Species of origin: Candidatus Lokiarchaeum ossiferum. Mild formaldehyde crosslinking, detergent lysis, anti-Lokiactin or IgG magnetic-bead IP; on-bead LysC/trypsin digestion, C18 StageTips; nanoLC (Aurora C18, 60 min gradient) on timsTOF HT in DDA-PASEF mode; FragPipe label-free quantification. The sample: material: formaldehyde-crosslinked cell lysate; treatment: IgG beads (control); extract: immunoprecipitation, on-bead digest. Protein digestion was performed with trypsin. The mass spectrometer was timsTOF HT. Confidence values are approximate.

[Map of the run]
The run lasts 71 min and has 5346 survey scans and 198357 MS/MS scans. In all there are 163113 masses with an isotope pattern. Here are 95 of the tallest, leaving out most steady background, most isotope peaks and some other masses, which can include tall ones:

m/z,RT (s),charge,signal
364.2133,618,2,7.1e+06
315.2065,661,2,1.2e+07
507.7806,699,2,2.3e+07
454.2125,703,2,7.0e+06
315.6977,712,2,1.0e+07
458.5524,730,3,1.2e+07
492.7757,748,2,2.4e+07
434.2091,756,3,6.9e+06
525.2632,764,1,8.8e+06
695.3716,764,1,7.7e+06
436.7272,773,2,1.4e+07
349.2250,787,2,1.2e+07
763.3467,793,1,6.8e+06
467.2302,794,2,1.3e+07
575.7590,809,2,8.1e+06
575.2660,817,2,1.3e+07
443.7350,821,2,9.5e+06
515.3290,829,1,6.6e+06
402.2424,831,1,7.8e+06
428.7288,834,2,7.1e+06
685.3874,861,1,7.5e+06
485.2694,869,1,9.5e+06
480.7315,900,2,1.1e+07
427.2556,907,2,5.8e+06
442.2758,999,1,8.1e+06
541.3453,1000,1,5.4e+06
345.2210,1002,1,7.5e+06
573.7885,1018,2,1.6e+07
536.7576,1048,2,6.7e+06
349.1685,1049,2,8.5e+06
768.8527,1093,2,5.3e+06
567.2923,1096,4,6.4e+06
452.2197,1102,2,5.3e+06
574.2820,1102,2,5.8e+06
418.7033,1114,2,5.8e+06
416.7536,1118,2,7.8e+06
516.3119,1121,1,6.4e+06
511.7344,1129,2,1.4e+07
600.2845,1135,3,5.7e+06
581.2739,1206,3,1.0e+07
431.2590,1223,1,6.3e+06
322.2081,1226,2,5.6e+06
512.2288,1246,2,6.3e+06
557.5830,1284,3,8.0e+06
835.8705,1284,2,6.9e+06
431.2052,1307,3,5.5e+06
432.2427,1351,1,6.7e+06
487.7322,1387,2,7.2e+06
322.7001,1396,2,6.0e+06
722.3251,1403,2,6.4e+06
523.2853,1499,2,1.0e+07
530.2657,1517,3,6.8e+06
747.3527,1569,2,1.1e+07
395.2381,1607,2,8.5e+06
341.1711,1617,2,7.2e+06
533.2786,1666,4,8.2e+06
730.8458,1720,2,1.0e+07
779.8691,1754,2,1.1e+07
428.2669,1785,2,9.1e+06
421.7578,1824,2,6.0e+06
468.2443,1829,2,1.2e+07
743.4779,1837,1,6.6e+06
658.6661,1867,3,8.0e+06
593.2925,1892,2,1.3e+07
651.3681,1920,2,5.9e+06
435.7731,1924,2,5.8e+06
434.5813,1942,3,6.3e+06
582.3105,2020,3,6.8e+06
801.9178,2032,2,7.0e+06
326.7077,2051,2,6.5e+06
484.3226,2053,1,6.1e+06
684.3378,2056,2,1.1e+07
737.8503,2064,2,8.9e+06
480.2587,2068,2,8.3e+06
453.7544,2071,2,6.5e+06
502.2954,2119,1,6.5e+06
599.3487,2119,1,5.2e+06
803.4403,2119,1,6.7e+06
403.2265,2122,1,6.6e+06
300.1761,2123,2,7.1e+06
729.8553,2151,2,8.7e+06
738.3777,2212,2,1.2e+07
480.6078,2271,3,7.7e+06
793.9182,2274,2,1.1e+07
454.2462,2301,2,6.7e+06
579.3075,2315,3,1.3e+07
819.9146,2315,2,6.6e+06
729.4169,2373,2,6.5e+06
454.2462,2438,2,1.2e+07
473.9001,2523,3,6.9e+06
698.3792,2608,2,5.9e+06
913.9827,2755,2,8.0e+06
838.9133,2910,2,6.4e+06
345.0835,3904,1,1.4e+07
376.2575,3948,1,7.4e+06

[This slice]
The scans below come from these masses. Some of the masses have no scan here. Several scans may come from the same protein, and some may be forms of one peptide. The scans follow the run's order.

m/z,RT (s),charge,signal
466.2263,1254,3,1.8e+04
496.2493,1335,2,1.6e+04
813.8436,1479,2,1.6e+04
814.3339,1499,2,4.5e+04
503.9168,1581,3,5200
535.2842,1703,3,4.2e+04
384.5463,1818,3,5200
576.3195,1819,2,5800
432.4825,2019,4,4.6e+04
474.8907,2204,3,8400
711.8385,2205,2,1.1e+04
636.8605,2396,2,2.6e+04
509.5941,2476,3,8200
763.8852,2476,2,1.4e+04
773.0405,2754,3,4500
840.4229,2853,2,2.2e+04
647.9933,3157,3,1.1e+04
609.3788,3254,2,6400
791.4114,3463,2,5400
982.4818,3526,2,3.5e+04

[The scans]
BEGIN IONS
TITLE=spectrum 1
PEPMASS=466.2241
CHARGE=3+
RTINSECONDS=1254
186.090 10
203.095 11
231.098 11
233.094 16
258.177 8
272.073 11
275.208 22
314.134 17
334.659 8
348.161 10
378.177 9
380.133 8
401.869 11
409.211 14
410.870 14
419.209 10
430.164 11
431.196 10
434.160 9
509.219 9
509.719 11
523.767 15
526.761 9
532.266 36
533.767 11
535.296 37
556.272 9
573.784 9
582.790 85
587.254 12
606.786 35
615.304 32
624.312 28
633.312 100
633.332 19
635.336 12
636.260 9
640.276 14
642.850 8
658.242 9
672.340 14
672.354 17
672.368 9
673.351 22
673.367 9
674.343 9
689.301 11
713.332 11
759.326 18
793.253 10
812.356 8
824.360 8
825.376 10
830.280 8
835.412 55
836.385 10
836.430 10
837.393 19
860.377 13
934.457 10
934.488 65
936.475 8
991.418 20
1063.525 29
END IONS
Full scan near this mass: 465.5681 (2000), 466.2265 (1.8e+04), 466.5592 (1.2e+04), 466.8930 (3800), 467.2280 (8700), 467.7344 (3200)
What each peak is:
y2: 275.208
y4: 535.296
y5: 672.354
y6: 835.412
y7: 934.488
y8: 1063.525
y8^2+: 532.266
y9^2+: 582.790
y10^2+: 633.312
b2: 233.094
b8: 991.418
y9-H2O^2+: 573.784
y10-H2O^2+: 624.312
int TE: 231.098
First choice: MTTEVYHEMKK 0.99
From: Enolase (eno, A0ABY6HQ76)

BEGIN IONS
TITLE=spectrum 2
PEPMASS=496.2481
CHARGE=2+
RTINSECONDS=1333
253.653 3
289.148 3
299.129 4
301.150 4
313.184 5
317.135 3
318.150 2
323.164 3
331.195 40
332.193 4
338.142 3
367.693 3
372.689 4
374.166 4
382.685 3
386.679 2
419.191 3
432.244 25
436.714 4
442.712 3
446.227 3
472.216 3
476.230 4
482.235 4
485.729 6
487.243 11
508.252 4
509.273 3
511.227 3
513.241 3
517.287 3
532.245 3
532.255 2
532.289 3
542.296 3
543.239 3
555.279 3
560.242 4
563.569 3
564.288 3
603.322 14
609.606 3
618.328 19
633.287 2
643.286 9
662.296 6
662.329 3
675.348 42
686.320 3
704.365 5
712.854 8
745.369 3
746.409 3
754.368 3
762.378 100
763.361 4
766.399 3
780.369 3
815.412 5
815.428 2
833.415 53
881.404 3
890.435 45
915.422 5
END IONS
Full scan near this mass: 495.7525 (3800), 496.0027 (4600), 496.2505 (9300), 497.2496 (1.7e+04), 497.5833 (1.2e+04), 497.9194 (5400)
What each peak is:
y3: 331.195
y4: 432.244
y5: 618.328
y6: 675.348
y7: 762.378
y8: 833.415
y9: 890.435
b5: 374.166
b6: 560.242
y3-H2O: 313.184
y5-NH3^2+: 301.150
y7-H2O^2+: 372.689
y8-H2O: 815.412
y9-H2O^2+: 436.714
b4-H2O: 299.129
b7-H2O: 643.286
prec-H2O^2+: 487.243
int WTPS: 472.216
First choice: TGASGWTPSK 0.99
From: UBC core domain-containing protein (NEF87_003384, A0ABY6HXC4)

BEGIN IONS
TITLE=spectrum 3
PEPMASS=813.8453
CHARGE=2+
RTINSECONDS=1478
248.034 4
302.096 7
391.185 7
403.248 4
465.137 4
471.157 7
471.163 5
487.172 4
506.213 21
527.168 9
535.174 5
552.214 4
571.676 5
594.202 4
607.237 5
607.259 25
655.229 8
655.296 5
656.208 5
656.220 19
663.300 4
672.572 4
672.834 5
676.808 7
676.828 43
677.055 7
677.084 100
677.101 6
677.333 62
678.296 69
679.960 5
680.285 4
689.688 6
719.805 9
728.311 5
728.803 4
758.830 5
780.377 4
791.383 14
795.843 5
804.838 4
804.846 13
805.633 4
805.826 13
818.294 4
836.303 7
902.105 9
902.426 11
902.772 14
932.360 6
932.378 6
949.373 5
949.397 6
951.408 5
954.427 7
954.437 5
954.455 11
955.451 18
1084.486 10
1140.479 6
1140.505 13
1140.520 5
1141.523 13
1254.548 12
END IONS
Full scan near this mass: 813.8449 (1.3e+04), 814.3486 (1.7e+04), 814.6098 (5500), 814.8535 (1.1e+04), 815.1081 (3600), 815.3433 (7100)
What each peak is:
y3: 391.185
y4: 506.213
y5: 607.259
y6: 678.296
y7: 791.383
y8: 954.437
y10: 1140.505
y11: 1254.548
y12^2+: 663.300
b3: 302.096
b5: 487.172
b8: 836.303
b9: 949.397
b6-NH3: 527.168
b7-H2O: 655.229
b7-NH3: 656.220
b8-H2O: 818.294
b9-NH3: 932.360
prec-H2O^2+: 804.838
First choice: GDEANGEYIATDEDK 0.99
From: Thiamine pyrophosphate enzyme TPP-binding domain-containing protein (NEF87_002873, A0ABY6HSV5)

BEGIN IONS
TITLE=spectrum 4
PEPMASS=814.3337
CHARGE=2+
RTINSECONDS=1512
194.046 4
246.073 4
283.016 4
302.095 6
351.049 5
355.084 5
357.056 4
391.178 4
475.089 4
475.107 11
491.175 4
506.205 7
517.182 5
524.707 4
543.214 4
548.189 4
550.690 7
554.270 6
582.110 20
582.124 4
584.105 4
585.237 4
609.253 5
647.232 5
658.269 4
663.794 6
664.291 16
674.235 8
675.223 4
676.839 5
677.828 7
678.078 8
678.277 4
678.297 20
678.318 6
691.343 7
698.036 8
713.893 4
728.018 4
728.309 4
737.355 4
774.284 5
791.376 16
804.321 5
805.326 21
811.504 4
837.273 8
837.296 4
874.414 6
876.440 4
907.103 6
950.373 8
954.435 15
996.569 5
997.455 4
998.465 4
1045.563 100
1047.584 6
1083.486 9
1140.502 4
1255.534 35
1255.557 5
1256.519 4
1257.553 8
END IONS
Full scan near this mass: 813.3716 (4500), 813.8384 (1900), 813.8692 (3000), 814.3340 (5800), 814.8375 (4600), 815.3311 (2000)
Against scan 3, the neutral mass is about 0.98 Da heavier. The peaks in common include scan 3's b3, y3, y4, y6, y7, y8 and y10. Moved by the same mass, divided by the ion's charge: scan 3's b8 to 837.296, b9 to 950.373, y11 to 1255.534, y12^2+ to 663.794.
What each peak is:
y3: 391.178
y4: 506.205
y6: 678.297
y7: 791.376
y8: 954.435
y9: 1083.486
y10: 1140.502
y11: 1255.534
y12^2+: 663.794
y13^2+: 728.309
b3: 302.095
b7: 674.235
b8: 837.296
b9: 950.373
prec-H2O^2+: 805.326
First choice: GDEAN[Deamidated]GEYIATDEDK 0.99
From: Thiamine pyrophosphate enzyme TPP-binding domain-containing protein (NEF87_002873, A0ABY6HSV5)

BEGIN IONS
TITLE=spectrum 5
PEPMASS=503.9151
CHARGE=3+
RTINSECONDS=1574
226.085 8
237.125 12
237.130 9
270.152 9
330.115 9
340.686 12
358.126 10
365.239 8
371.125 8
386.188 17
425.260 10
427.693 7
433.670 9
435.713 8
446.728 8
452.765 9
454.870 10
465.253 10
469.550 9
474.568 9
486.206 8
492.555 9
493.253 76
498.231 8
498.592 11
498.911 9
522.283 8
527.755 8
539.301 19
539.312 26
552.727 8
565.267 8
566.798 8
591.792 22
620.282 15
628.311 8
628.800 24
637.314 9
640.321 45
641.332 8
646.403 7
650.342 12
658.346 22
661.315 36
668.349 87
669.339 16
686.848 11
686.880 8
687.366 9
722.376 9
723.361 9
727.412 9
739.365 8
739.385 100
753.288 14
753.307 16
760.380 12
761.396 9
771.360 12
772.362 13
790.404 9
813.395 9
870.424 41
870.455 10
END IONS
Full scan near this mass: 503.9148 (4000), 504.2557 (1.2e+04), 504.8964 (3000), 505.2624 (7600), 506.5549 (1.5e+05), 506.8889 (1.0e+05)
What each peak is:
y3: 425.260
y4: 539.301
y4^2+: 270.152
y5: 668.349
y6: 739.385
y7: 870.424
y7^2+: 435.713
y10^2+: 637.314
y11^2+: 686.848
b2: 237.130
b4: 493.253
b5: 640.321
b6: 771.360
b6^2+: 386.188
y4-NH3: 522.283
y5-H2O: 650.342
y10-H2O^2+: 628.311
y10-NH3^2+: 628.800
a4: 465.253
First choice: HVQQFMAENHLR 0.99
From: Isocitrate dehydrogenase (NADP(+)) (NEF87_000071, A0ABY6HMJ4)

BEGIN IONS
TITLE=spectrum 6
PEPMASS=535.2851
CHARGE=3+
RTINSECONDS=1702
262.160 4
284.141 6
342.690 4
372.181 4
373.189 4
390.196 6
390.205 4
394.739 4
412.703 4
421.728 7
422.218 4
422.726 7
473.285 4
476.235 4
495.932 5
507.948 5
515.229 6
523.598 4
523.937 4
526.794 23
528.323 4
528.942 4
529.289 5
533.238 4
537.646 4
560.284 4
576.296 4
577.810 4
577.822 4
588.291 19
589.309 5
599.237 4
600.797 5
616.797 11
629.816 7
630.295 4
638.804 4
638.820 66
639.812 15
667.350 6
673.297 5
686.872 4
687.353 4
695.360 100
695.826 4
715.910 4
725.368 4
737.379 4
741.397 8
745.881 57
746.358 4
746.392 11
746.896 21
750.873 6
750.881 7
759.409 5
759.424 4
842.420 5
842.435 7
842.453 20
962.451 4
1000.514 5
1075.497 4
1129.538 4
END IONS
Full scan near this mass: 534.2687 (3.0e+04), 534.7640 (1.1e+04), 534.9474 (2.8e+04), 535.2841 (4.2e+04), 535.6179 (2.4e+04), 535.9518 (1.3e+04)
What each peak is:
y4: 390.196
y9: 962.451
y11^2+: 588.291
y12^2+: 638.820
y13^2+: 695.360
y14^2+: 745.881
y4-H2O: 372.181
y12-H2O^2+: 629.816
y12-NH3^2+: 630.295
y14-NH3^2+: 737.379
prec-H2O^3+: 529.289
First choice: LTITGRPNTPYEGGK 0.90
From: UBC core domain-containing protein (NEF87_003384, A0ABY6HXC4)

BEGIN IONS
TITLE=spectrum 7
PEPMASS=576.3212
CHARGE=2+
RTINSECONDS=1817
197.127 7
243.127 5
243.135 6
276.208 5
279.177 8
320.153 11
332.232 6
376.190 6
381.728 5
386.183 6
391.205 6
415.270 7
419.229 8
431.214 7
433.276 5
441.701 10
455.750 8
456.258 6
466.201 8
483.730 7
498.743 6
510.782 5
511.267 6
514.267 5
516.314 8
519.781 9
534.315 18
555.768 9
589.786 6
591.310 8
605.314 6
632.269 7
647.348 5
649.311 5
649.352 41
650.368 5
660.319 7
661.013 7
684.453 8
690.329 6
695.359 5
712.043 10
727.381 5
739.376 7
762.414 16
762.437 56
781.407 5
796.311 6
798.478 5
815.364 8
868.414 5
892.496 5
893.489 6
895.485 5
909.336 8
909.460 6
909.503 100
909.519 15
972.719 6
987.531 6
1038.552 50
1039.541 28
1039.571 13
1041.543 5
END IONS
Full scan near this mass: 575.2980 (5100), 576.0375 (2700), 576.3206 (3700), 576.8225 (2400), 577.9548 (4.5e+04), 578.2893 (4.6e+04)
What each peak is:
y3: 332.232
y4: 433.276
y5: 534.315
y6: 649.352
y7: 762.437
y7^2+: 381.728
y8: 909.503
y9: 1038.552
y9^2+: 519.781
b2: 243.135
y4-H2O: 415.270
y5-H2O: 516.314
y9-H2O^2+: 510.782
y9-NH3^2+: 511.267
b9-H2O: 987.531
int FID: 376.190
int IDTT: 431.214
First choice: IEFIDTTGKK 0.99
From: Isocitrate dehydrogenase (NADP(+)) (NEF87_000071, A0ABY6HMJ4)

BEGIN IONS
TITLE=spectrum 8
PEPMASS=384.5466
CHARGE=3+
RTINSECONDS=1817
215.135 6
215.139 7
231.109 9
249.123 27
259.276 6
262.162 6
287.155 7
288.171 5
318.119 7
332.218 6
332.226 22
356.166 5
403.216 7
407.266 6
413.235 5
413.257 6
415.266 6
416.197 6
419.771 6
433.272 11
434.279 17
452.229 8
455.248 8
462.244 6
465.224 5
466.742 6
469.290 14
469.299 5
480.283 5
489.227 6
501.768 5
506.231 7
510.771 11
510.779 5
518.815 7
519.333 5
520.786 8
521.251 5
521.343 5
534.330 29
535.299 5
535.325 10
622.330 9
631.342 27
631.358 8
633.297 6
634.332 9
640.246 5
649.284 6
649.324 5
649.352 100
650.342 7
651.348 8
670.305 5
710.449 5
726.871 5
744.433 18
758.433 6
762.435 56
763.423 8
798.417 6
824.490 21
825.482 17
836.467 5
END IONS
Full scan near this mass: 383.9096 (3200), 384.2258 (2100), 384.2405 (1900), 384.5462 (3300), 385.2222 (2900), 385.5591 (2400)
The same neutral mass as scan 7, at another charge and at about the same time. Recurring here: that scan's y3, y4, y6 and y7.
What each peak is:
y3: 332.226
y4: 433.272
y5: 534.330
y6: 649.352
y7: 762.435
y8^2+: 455.248
y4-H2O: 415.266
y6-H2O: 631.342
y7-H2O: 744.433
y9-H2O^2+: 510.771
a2: 215.139
First choice: IEFIDTTGKK 0.99
From: Isocitrate dehydrogenase (NADP(+)) (NEF87_000071, A0ABY6HMJ4)

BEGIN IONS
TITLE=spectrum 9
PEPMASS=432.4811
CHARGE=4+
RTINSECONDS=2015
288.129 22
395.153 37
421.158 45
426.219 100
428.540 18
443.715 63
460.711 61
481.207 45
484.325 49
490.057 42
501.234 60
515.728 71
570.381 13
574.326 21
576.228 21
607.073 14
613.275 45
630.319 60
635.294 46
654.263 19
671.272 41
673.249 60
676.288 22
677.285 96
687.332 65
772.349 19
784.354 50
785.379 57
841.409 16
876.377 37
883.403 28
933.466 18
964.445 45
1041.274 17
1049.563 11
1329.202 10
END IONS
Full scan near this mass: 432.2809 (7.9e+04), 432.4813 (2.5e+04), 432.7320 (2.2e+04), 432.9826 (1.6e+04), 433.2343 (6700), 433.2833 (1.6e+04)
What each peak is: -
First choice: none found

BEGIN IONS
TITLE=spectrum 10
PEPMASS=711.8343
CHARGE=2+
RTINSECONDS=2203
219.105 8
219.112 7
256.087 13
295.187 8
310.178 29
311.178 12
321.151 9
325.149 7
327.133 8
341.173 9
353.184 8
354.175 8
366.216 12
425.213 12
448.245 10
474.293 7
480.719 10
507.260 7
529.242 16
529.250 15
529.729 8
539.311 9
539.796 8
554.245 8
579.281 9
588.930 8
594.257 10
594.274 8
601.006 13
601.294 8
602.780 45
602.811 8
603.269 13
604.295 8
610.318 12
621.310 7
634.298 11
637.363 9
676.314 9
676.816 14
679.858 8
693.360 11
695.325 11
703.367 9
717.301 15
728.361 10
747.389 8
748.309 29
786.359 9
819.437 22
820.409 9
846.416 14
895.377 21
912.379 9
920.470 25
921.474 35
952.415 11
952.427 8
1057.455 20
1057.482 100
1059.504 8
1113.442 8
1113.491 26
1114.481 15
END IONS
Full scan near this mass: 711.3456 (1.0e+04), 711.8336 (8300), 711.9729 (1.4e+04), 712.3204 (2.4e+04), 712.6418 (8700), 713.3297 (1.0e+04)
What each peak is:
y2: 310.178
y4: 554.245
y5: 717.301
y7^2+: 480.719
y8: 1057.482
y8^2+: 529.242
y9^2+: 602.780
y10^2+: 676.314
b2: 219.112
b9: 1113.491
y9-NH3^2+: 594.274
int PDKYED: 748.309
y10^2+ M+1: 676.816
First choice: AFFPDKYEDYK 0.99
From: Enolase (eno, A0ABY6HQ76)

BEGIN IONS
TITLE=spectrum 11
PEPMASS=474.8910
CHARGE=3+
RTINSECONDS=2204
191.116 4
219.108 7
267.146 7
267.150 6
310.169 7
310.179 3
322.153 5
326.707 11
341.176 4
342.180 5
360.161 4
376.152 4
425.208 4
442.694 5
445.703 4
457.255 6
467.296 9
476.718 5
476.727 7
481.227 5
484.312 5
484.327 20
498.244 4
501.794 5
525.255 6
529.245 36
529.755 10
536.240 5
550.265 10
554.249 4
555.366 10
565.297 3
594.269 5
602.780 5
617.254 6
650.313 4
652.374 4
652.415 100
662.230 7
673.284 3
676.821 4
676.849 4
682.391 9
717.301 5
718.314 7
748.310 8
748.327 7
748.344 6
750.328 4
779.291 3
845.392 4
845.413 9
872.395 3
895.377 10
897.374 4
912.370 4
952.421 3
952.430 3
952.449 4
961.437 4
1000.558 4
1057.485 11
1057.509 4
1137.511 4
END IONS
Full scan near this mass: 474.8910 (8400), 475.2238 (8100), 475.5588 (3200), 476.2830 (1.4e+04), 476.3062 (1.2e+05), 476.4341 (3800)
The same neutral mass as scan 10, in a different charge state and at about the same time. The peaks in common include scan 10's y2, y4, y5, y8, y8^2+ and y9^2+.
What each peak is:
y2: 310.179
y3: 425.208
y4: 554.249
y5: 717.301
y6: 845.413
y8: 1057.485
y8^2+: 529.245
y9^2+: 602.780
y4-H2O: 536.240
y9-NH3^2+: 594.269
a2: 191.116
First choice: AFFPDKYEDYK 0.99
From: Enolase (eno, A0ABY6HQ76)

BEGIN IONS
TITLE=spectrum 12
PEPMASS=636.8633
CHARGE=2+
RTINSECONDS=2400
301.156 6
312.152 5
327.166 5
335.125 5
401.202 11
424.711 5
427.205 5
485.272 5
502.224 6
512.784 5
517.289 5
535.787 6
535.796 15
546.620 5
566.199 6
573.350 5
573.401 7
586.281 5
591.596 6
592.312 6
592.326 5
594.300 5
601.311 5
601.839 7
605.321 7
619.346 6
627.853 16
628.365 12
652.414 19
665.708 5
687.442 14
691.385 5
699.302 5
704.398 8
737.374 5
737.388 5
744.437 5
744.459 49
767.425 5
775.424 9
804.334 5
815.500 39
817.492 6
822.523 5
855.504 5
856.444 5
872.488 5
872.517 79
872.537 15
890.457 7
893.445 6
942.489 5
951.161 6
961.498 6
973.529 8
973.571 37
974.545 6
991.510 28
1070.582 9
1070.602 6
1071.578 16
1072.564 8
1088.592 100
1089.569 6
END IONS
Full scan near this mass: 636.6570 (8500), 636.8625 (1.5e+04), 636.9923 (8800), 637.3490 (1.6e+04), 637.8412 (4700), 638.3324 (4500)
What each peak is:
y5: 573.401
y6: 687.442
y7: 744.459
y8: 815.500
y9: 872.517
y10: 973.571
y11: 1088.592
b4: 401.202
b7: 586.281
y11-H2O: 1070.582
y11-H2O^2+: 535.796
prec-H2O^2+: 627.853
First choice: AIDTGAGNSLLLK 0.99
From: Enolase (eno, A0ABY6HQ76)

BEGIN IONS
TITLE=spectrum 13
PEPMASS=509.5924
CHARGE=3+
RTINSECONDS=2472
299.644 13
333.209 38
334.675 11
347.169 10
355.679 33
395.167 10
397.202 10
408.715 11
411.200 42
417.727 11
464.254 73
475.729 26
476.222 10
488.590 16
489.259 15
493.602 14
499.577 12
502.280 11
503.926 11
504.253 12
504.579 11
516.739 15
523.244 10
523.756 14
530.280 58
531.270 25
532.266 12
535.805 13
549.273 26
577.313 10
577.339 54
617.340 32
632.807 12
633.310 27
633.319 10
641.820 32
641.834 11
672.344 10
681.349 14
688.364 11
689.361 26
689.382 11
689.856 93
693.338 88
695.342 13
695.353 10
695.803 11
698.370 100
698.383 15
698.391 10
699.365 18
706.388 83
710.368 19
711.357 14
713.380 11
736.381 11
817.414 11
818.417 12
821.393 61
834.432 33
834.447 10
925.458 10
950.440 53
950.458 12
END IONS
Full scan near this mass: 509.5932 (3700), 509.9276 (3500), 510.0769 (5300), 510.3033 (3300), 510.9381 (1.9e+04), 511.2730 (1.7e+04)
What each peak is:
y3: 333.209
y4: 464.254
y5: 577.339
y6: 706.388
y7: 834.432
y7^2+: 417.727
y10^2+: 641.820
y11^2+: 698.370
b4: 530.280
b5: 693.338
b5^2+: 347.169
b6: 821.393
b6^2+: 411.200
b7: 950.440
b7^2+: 475.729
b8^2+: 532.266
y6-H2O: 688.364
y6-NH3: 689.361
y7-NH3: 817.414
y7-H2O^2+: 408.715
y10-NH3^2+: 633.310
y11-NH3^2+: 689.856
b8-NH3^2+: 523.756
a4: 502.280
prec-NH3^3+: 503.926
First choice: MLREYQELMSVK 0.99

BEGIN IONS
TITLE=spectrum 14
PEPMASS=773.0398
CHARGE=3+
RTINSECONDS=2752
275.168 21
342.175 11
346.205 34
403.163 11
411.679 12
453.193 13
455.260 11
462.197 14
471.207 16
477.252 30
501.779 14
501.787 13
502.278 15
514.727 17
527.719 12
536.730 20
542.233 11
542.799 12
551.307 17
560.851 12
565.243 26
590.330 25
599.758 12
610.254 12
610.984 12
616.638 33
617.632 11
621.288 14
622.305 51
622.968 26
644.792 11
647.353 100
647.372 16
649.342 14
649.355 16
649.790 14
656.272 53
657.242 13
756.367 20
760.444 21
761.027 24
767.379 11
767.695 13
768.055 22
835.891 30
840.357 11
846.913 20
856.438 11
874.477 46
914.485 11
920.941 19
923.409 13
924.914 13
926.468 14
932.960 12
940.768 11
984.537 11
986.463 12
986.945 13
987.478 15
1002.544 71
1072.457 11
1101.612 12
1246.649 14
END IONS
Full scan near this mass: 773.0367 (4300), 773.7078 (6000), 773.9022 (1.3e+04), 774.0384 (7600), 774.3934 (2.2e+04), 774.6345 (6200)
What each peak is:
y2: 275.168
y3: 346.205
y4: 477.252
y5: 590.330
y6: 647.353
y7: 760.444
y8: 874.477
y9: 1002.544
y9^2+: 501.779
y10: 1101.612
y10^2+: 551.307
b5: 542.233
b6: 656.272
b8: 840.357
b9^2+: 471.207
b10: 1072.457
b10^2+: 536.730
b11^2+: 565.243
b16^2+: 835.891
b18^2+: 920.941
b19^2+: 986.463
y10-NH3^2+: 542.799
b8-H2O^2+: 411.679
b9-H2O: 923.409
b9-H2O^2+: 462.197
b10-H2O^2+: 527.719
b12-H2O^2+: 599.758
b13-NH3^2+: 649.790
prec-NH3^3+: 767.379
int VQN: 342.175
int VQNI: 455.260
y9^2+ M+1: 502.278
First choice: EHGAFNPSTMGSVQNIGLMAQK 0.99
From: Isocitrate dehydrogenase (NADP(+)) (NEF87_000071, A0ABY6HMJ4)

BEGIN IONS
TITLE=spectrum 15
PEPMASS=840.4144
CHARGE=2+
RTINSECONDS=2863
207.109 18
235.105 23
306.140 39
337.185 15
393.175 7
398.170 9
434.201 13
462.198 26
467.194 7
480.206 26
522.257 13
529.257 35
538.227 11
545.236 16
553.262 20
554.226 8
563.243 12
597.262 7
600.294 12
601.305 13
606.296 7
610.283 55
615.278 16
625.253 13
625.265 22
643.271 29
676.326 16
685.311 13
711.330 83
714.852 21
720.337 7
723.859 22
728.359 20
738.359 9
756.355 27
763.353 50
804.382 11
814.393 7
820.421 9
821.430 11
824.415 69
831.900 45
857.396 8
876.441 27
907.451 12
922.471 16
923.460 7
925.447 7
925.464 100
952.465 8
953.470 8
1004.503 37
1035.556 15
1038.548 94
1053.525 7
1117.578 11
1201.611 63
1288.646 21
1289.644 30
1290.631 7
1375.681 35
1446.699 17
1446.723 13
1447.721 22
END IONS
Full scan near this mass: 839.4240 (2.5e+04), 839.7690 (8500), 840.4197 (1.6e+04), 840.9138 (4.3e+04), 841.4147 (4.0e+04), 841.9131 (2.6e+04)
What each peak is:
y4: 529.257
y5: 600.294
y6: 763.353
y7: 876.441
y8: 1004.503
y9: 1117.578
b6: 563.243
b7: 676.326
b8: 804.382
y12-NH3: 1375.681
b5-H2O: 398.170
b6-H2O: 545.236
prec-NH3^2+: 831.900
First choice: TEGGAFIQIYAPC[Carbamidomethyl]PR 0.90
From: Thiamine pyrophosphate enzyme TPP-binding domain-containing protein (NEF87_002873, A0ABY6HSV5)

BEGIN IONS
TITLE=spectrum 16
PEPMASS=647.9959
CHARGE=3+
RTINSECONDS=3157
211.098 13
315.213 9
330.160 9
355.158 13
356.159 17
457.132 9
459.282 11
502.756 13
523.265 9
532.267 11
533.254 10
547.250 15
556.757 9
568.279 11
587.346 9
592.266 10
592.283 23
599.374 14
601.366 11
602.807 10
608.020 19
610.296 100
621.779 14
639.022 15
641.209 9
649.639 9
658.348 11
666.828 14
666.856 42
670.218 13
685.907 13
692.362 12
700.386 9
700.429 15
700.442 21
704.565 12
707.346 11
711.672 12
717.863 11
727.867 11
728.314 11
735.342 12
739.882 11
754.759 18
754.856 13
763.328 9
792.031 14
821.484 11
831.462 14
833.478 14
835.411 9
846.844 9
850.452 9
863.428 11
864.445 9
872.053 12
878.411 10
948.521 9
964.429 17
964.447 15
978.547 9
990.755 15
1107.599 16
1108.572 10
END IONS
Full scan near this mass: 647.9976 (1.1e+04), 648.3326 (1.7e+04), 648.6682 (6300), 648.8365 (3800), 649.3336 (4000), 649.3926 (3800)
What each peak is:
y6: 587.346
y7: 700.429
y8: 831.462
y9: 978.547
y10: 1107.599
y12^2+: 666.856
b6: 523.265
b7: 610.296
b8: 707.346
b9: 835.411
b10: 964.447
b12^2+: 621.779
y12-NH3^2+: 658.348
b7-H2O: 592.283
b11-H2O^2+: 547.250
First choice: HAGGSLSPQEFMIQAIGAK 0.90
From: Enolase (eno, A0ABY6HQ76)

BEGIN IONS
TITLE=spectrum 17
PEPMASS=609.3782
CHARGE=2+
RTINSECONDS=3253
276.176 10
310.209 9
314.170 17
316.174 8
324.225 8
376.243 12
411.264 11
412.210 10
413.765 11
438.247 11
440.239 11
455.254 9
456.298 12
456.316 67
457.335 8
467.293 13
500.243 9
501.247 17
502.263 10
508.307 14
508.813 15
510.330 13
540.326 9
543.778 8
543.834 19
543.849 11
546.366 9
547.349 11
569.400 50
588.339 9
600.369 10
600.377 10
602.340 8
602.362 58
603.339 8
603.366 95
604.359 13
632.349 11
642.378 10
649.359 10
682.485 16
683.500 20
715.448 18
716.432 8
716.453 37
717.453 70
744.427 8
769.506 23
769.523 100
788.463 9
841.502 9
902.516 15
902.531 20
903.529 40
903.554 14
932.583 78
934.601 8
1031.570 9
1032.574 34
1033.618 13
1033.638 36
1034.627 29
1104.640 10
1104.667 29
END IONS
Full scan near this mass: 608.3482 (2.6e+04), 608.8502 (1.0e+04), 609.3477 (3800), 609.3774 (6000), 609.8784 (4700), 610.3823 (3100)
What each peak is:
y4: 456.316
y5: 569.400
y6: 682.485
y7: 769.523
y8: 932.583
y9: 1033.638
y10: 1104.667
b6: 649.359
y9-H2O^2+: 508.307
y9-NH3^2+: 508.813
y10-H2O^2+: 543.834
b7-H2O: 744.427
prec-H2O^2+: 600.377
int SLLP: 411.264
First choice: LATYSLLPIVK 0.99
From: Isocitrate dehydrogenase (NADP(+)) (NEF87_000071, A0ABY6HMJ4)

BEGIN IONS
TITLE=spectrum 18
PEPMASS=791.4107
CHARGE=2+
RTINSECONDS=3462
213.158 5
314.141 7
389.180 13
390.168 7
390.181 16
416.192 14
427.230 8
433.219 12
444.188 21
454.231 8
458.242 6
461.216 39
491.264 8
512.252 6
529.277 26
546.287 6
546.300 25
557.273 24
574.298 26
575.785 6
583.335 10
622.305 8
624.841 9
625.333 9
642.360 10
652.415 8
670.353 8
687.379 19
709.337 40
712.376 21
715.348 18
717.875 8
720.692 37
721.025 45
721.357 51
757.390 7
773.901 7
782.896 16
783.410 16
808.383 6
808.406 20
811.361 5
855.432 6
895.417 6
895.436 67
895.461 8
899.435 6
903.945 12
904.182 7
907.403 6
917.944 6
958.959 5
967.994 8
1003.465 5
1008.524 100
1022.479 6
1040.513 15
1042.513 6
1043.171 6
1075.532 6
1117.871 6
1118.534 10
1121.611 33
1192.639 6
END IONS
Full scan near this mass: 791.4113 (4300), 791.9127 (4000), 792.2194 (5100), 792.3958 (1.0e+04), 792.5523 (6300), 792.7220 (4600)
What each peak is:
y4: 491.264
y5: 622.305
y6: 709.337
y7: 808.406
y8: 895.436
y9: 1008.524
y10: 1121.611
y11: 1192.639
y14^2+: 717.875
b4: 390.181
b5: 461.216
b6: 574.298
b7: 687.379
b5-NH3: 444.188
b6-NH3: 557.273
b7-NH3: 670.353
b8-NH3: 757.390
a5: 433.219
a6: 546.300
prec-NH3^2+: 782.896
First choice: FGANAILSVSMC[Carbamidomethyl]ALK 0.99
From: Enolase (eno, A0ABY6HQ76)

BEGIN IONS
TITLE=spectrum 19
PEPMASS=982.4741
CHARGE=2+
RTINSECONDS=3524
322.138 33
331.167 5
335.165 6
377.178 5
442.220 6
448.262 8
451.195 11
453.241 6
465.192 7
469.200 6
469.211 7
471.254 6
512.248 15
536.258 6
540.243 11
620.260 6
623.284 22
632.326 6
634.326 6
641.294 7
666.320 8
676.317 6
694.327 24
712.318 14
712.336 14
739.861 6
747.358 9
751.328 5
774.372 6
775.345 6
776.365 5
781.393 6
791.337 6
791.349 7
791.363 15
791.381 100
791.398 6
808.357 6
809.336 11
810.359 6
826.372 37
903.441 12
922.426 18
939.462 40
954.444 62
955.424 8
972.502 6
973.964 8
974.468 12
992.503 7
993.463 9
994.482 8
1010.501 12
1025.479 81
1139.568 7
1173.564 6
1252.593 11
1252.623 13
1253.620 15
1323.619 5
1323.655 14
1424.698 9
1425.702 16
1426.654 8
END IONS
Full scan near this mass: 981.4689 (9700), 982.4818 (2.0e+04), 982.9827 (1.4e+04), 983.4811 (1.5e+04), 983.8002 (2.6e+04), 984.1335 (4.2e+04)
What each peak is:
y4: 448.262
y6: 694.327
y7: 791.381
y8: 954.444
y9: 1025.479
y11: 1252.593
y12: 1323.655
y13: 1424.698
y16^2+: 903.441
b3: 322.138
b4: 469.211
b5: 540.243
b6: 641.294
b7: 712.336
b8: 826.372
b9: 939.462
b10: 1010.501
b11: 1173.564
y6-H2O: 676.317
y14-NH3^2+: 739.861
b4-H2O: 451.195
b6-H2O: 623.284
b8-H2O: 808.357
b8-NH3: 809.336
b9-NH3: 922.426
b10-H2O: 992.503
b10-NH3: 993.463
prec-NH3^2+: 973.964
prec-NH3^2+ M+1: 974.468
First choice: SAYFATANIAYPMDLMGK 0.99
From: Thiamine pyrophosphate enzyme TPP-binding domain-containing protein (NEF87_002873, A0ABY6HSV5)

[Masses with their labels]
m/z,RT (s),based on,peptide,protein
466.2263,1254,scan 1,MTTEVYHEMKK,eno
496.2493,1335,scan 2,TGASGWTPSK,UBC core domain-containing protein (A0ABY6HXC4)
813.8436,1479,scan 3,GDEANGEYIATDEDK,Thiamine pyrophosphate enzyme TPP-binding domain-containing protein (A0ABY6HSV5)
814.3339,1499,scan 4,GDEAN[Deamidated]GEYIATDEDK,Thiamine pyrophosphate enzyme TPP-binding domain-containing protein (A0ABY6HSV5)
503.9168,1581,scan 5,HVQQFMAENHLR,Isocitrate dehydrogenase (NADP(+)) (A0ABY6HMJ4)
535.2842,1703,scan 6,LTITGRPNTPYEGGK,UBC core domain-containing protein (A0ABY6HXC4)
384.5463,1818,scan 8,IEFIDTTGKK,Isocitrate dehydrogenase (NADP(+)) (A0ABY6HMJ4)
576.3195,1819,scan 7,IEFIDTTGKK,Isocitrate dehydrogenase (NADP(+)) (A0ABY6HMJ4)
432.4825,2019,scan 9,no label,-
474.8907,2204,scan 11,AFFPDKYEDYK,eno
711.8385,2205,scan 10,AFFPDKYEDYK,eno
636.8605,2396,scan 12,AIDTGAGNSLLLK,eno
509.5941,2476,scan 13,MLREYQELMSVK,-
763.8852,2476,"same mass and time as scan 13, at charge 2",MLREYQELMSVK,-
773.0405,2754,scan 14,EHGAFNPSTMGSVQNIGLMAQK,Isocitrate dehydrogenase (NADP(+)) (A0ABY6HMJ4)
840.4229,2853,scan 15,TEGGAFIQIYAPC[Carbamidomethyl]PR,Thiamine pyrophosphate enzyme TPP-binding domain-containing protein (A0ABY6HSV5)
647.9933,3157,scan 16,HAGGSLSPQEFMIQAIGAK,eno
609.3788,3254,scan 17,LATYSLLPIVK,Isocitrate dehydrogenase (NADP(+)) (A0ABY6HMJ4)
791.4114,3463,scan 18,FGANAILSVSMC[Carbamidomethyl]ALK,eno
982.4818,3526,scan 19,SAYFATANIAYPMDLMGK,Thiamine pyrophosphate enzyme TPP-binding domain-containing protein (A0ABY6HSV5)

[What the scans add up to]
- Scans 1, 10, 11, 12, 16 and 18: 5 peptides of Enolase (eno, A0ABY6HQ76). These scans cover residues 106-120, 161-179, 187-197, 333-345 and 423-433 of its 436 residues.
- Scans 2 and 6: 2 peptides of UBC core domain-containing protein (NEF87_003384, A0ABY6HXC4). These scans cover residues 41-55 and 112-121 of its 176 residues.
- Scans 3, 4, 15 and 19: 3 peptides of Thiamine pyrophosphate enzyme TPP-binding domain-containing protein (NEF87_002873, A0ABY6HSV5). These scans cover residues 76-93, 100-114 and 161-175 of its 369 residues.
- Scans 5, 7, 8, 14 and 17: 4 peptides of Isocitrate dehydrogenase (NADP(+)) (NEF87_000071, A0ABY6HMJ4). These scans cover residues 19-29, 202-211, 399-420 and 593-604 of its 744 residues.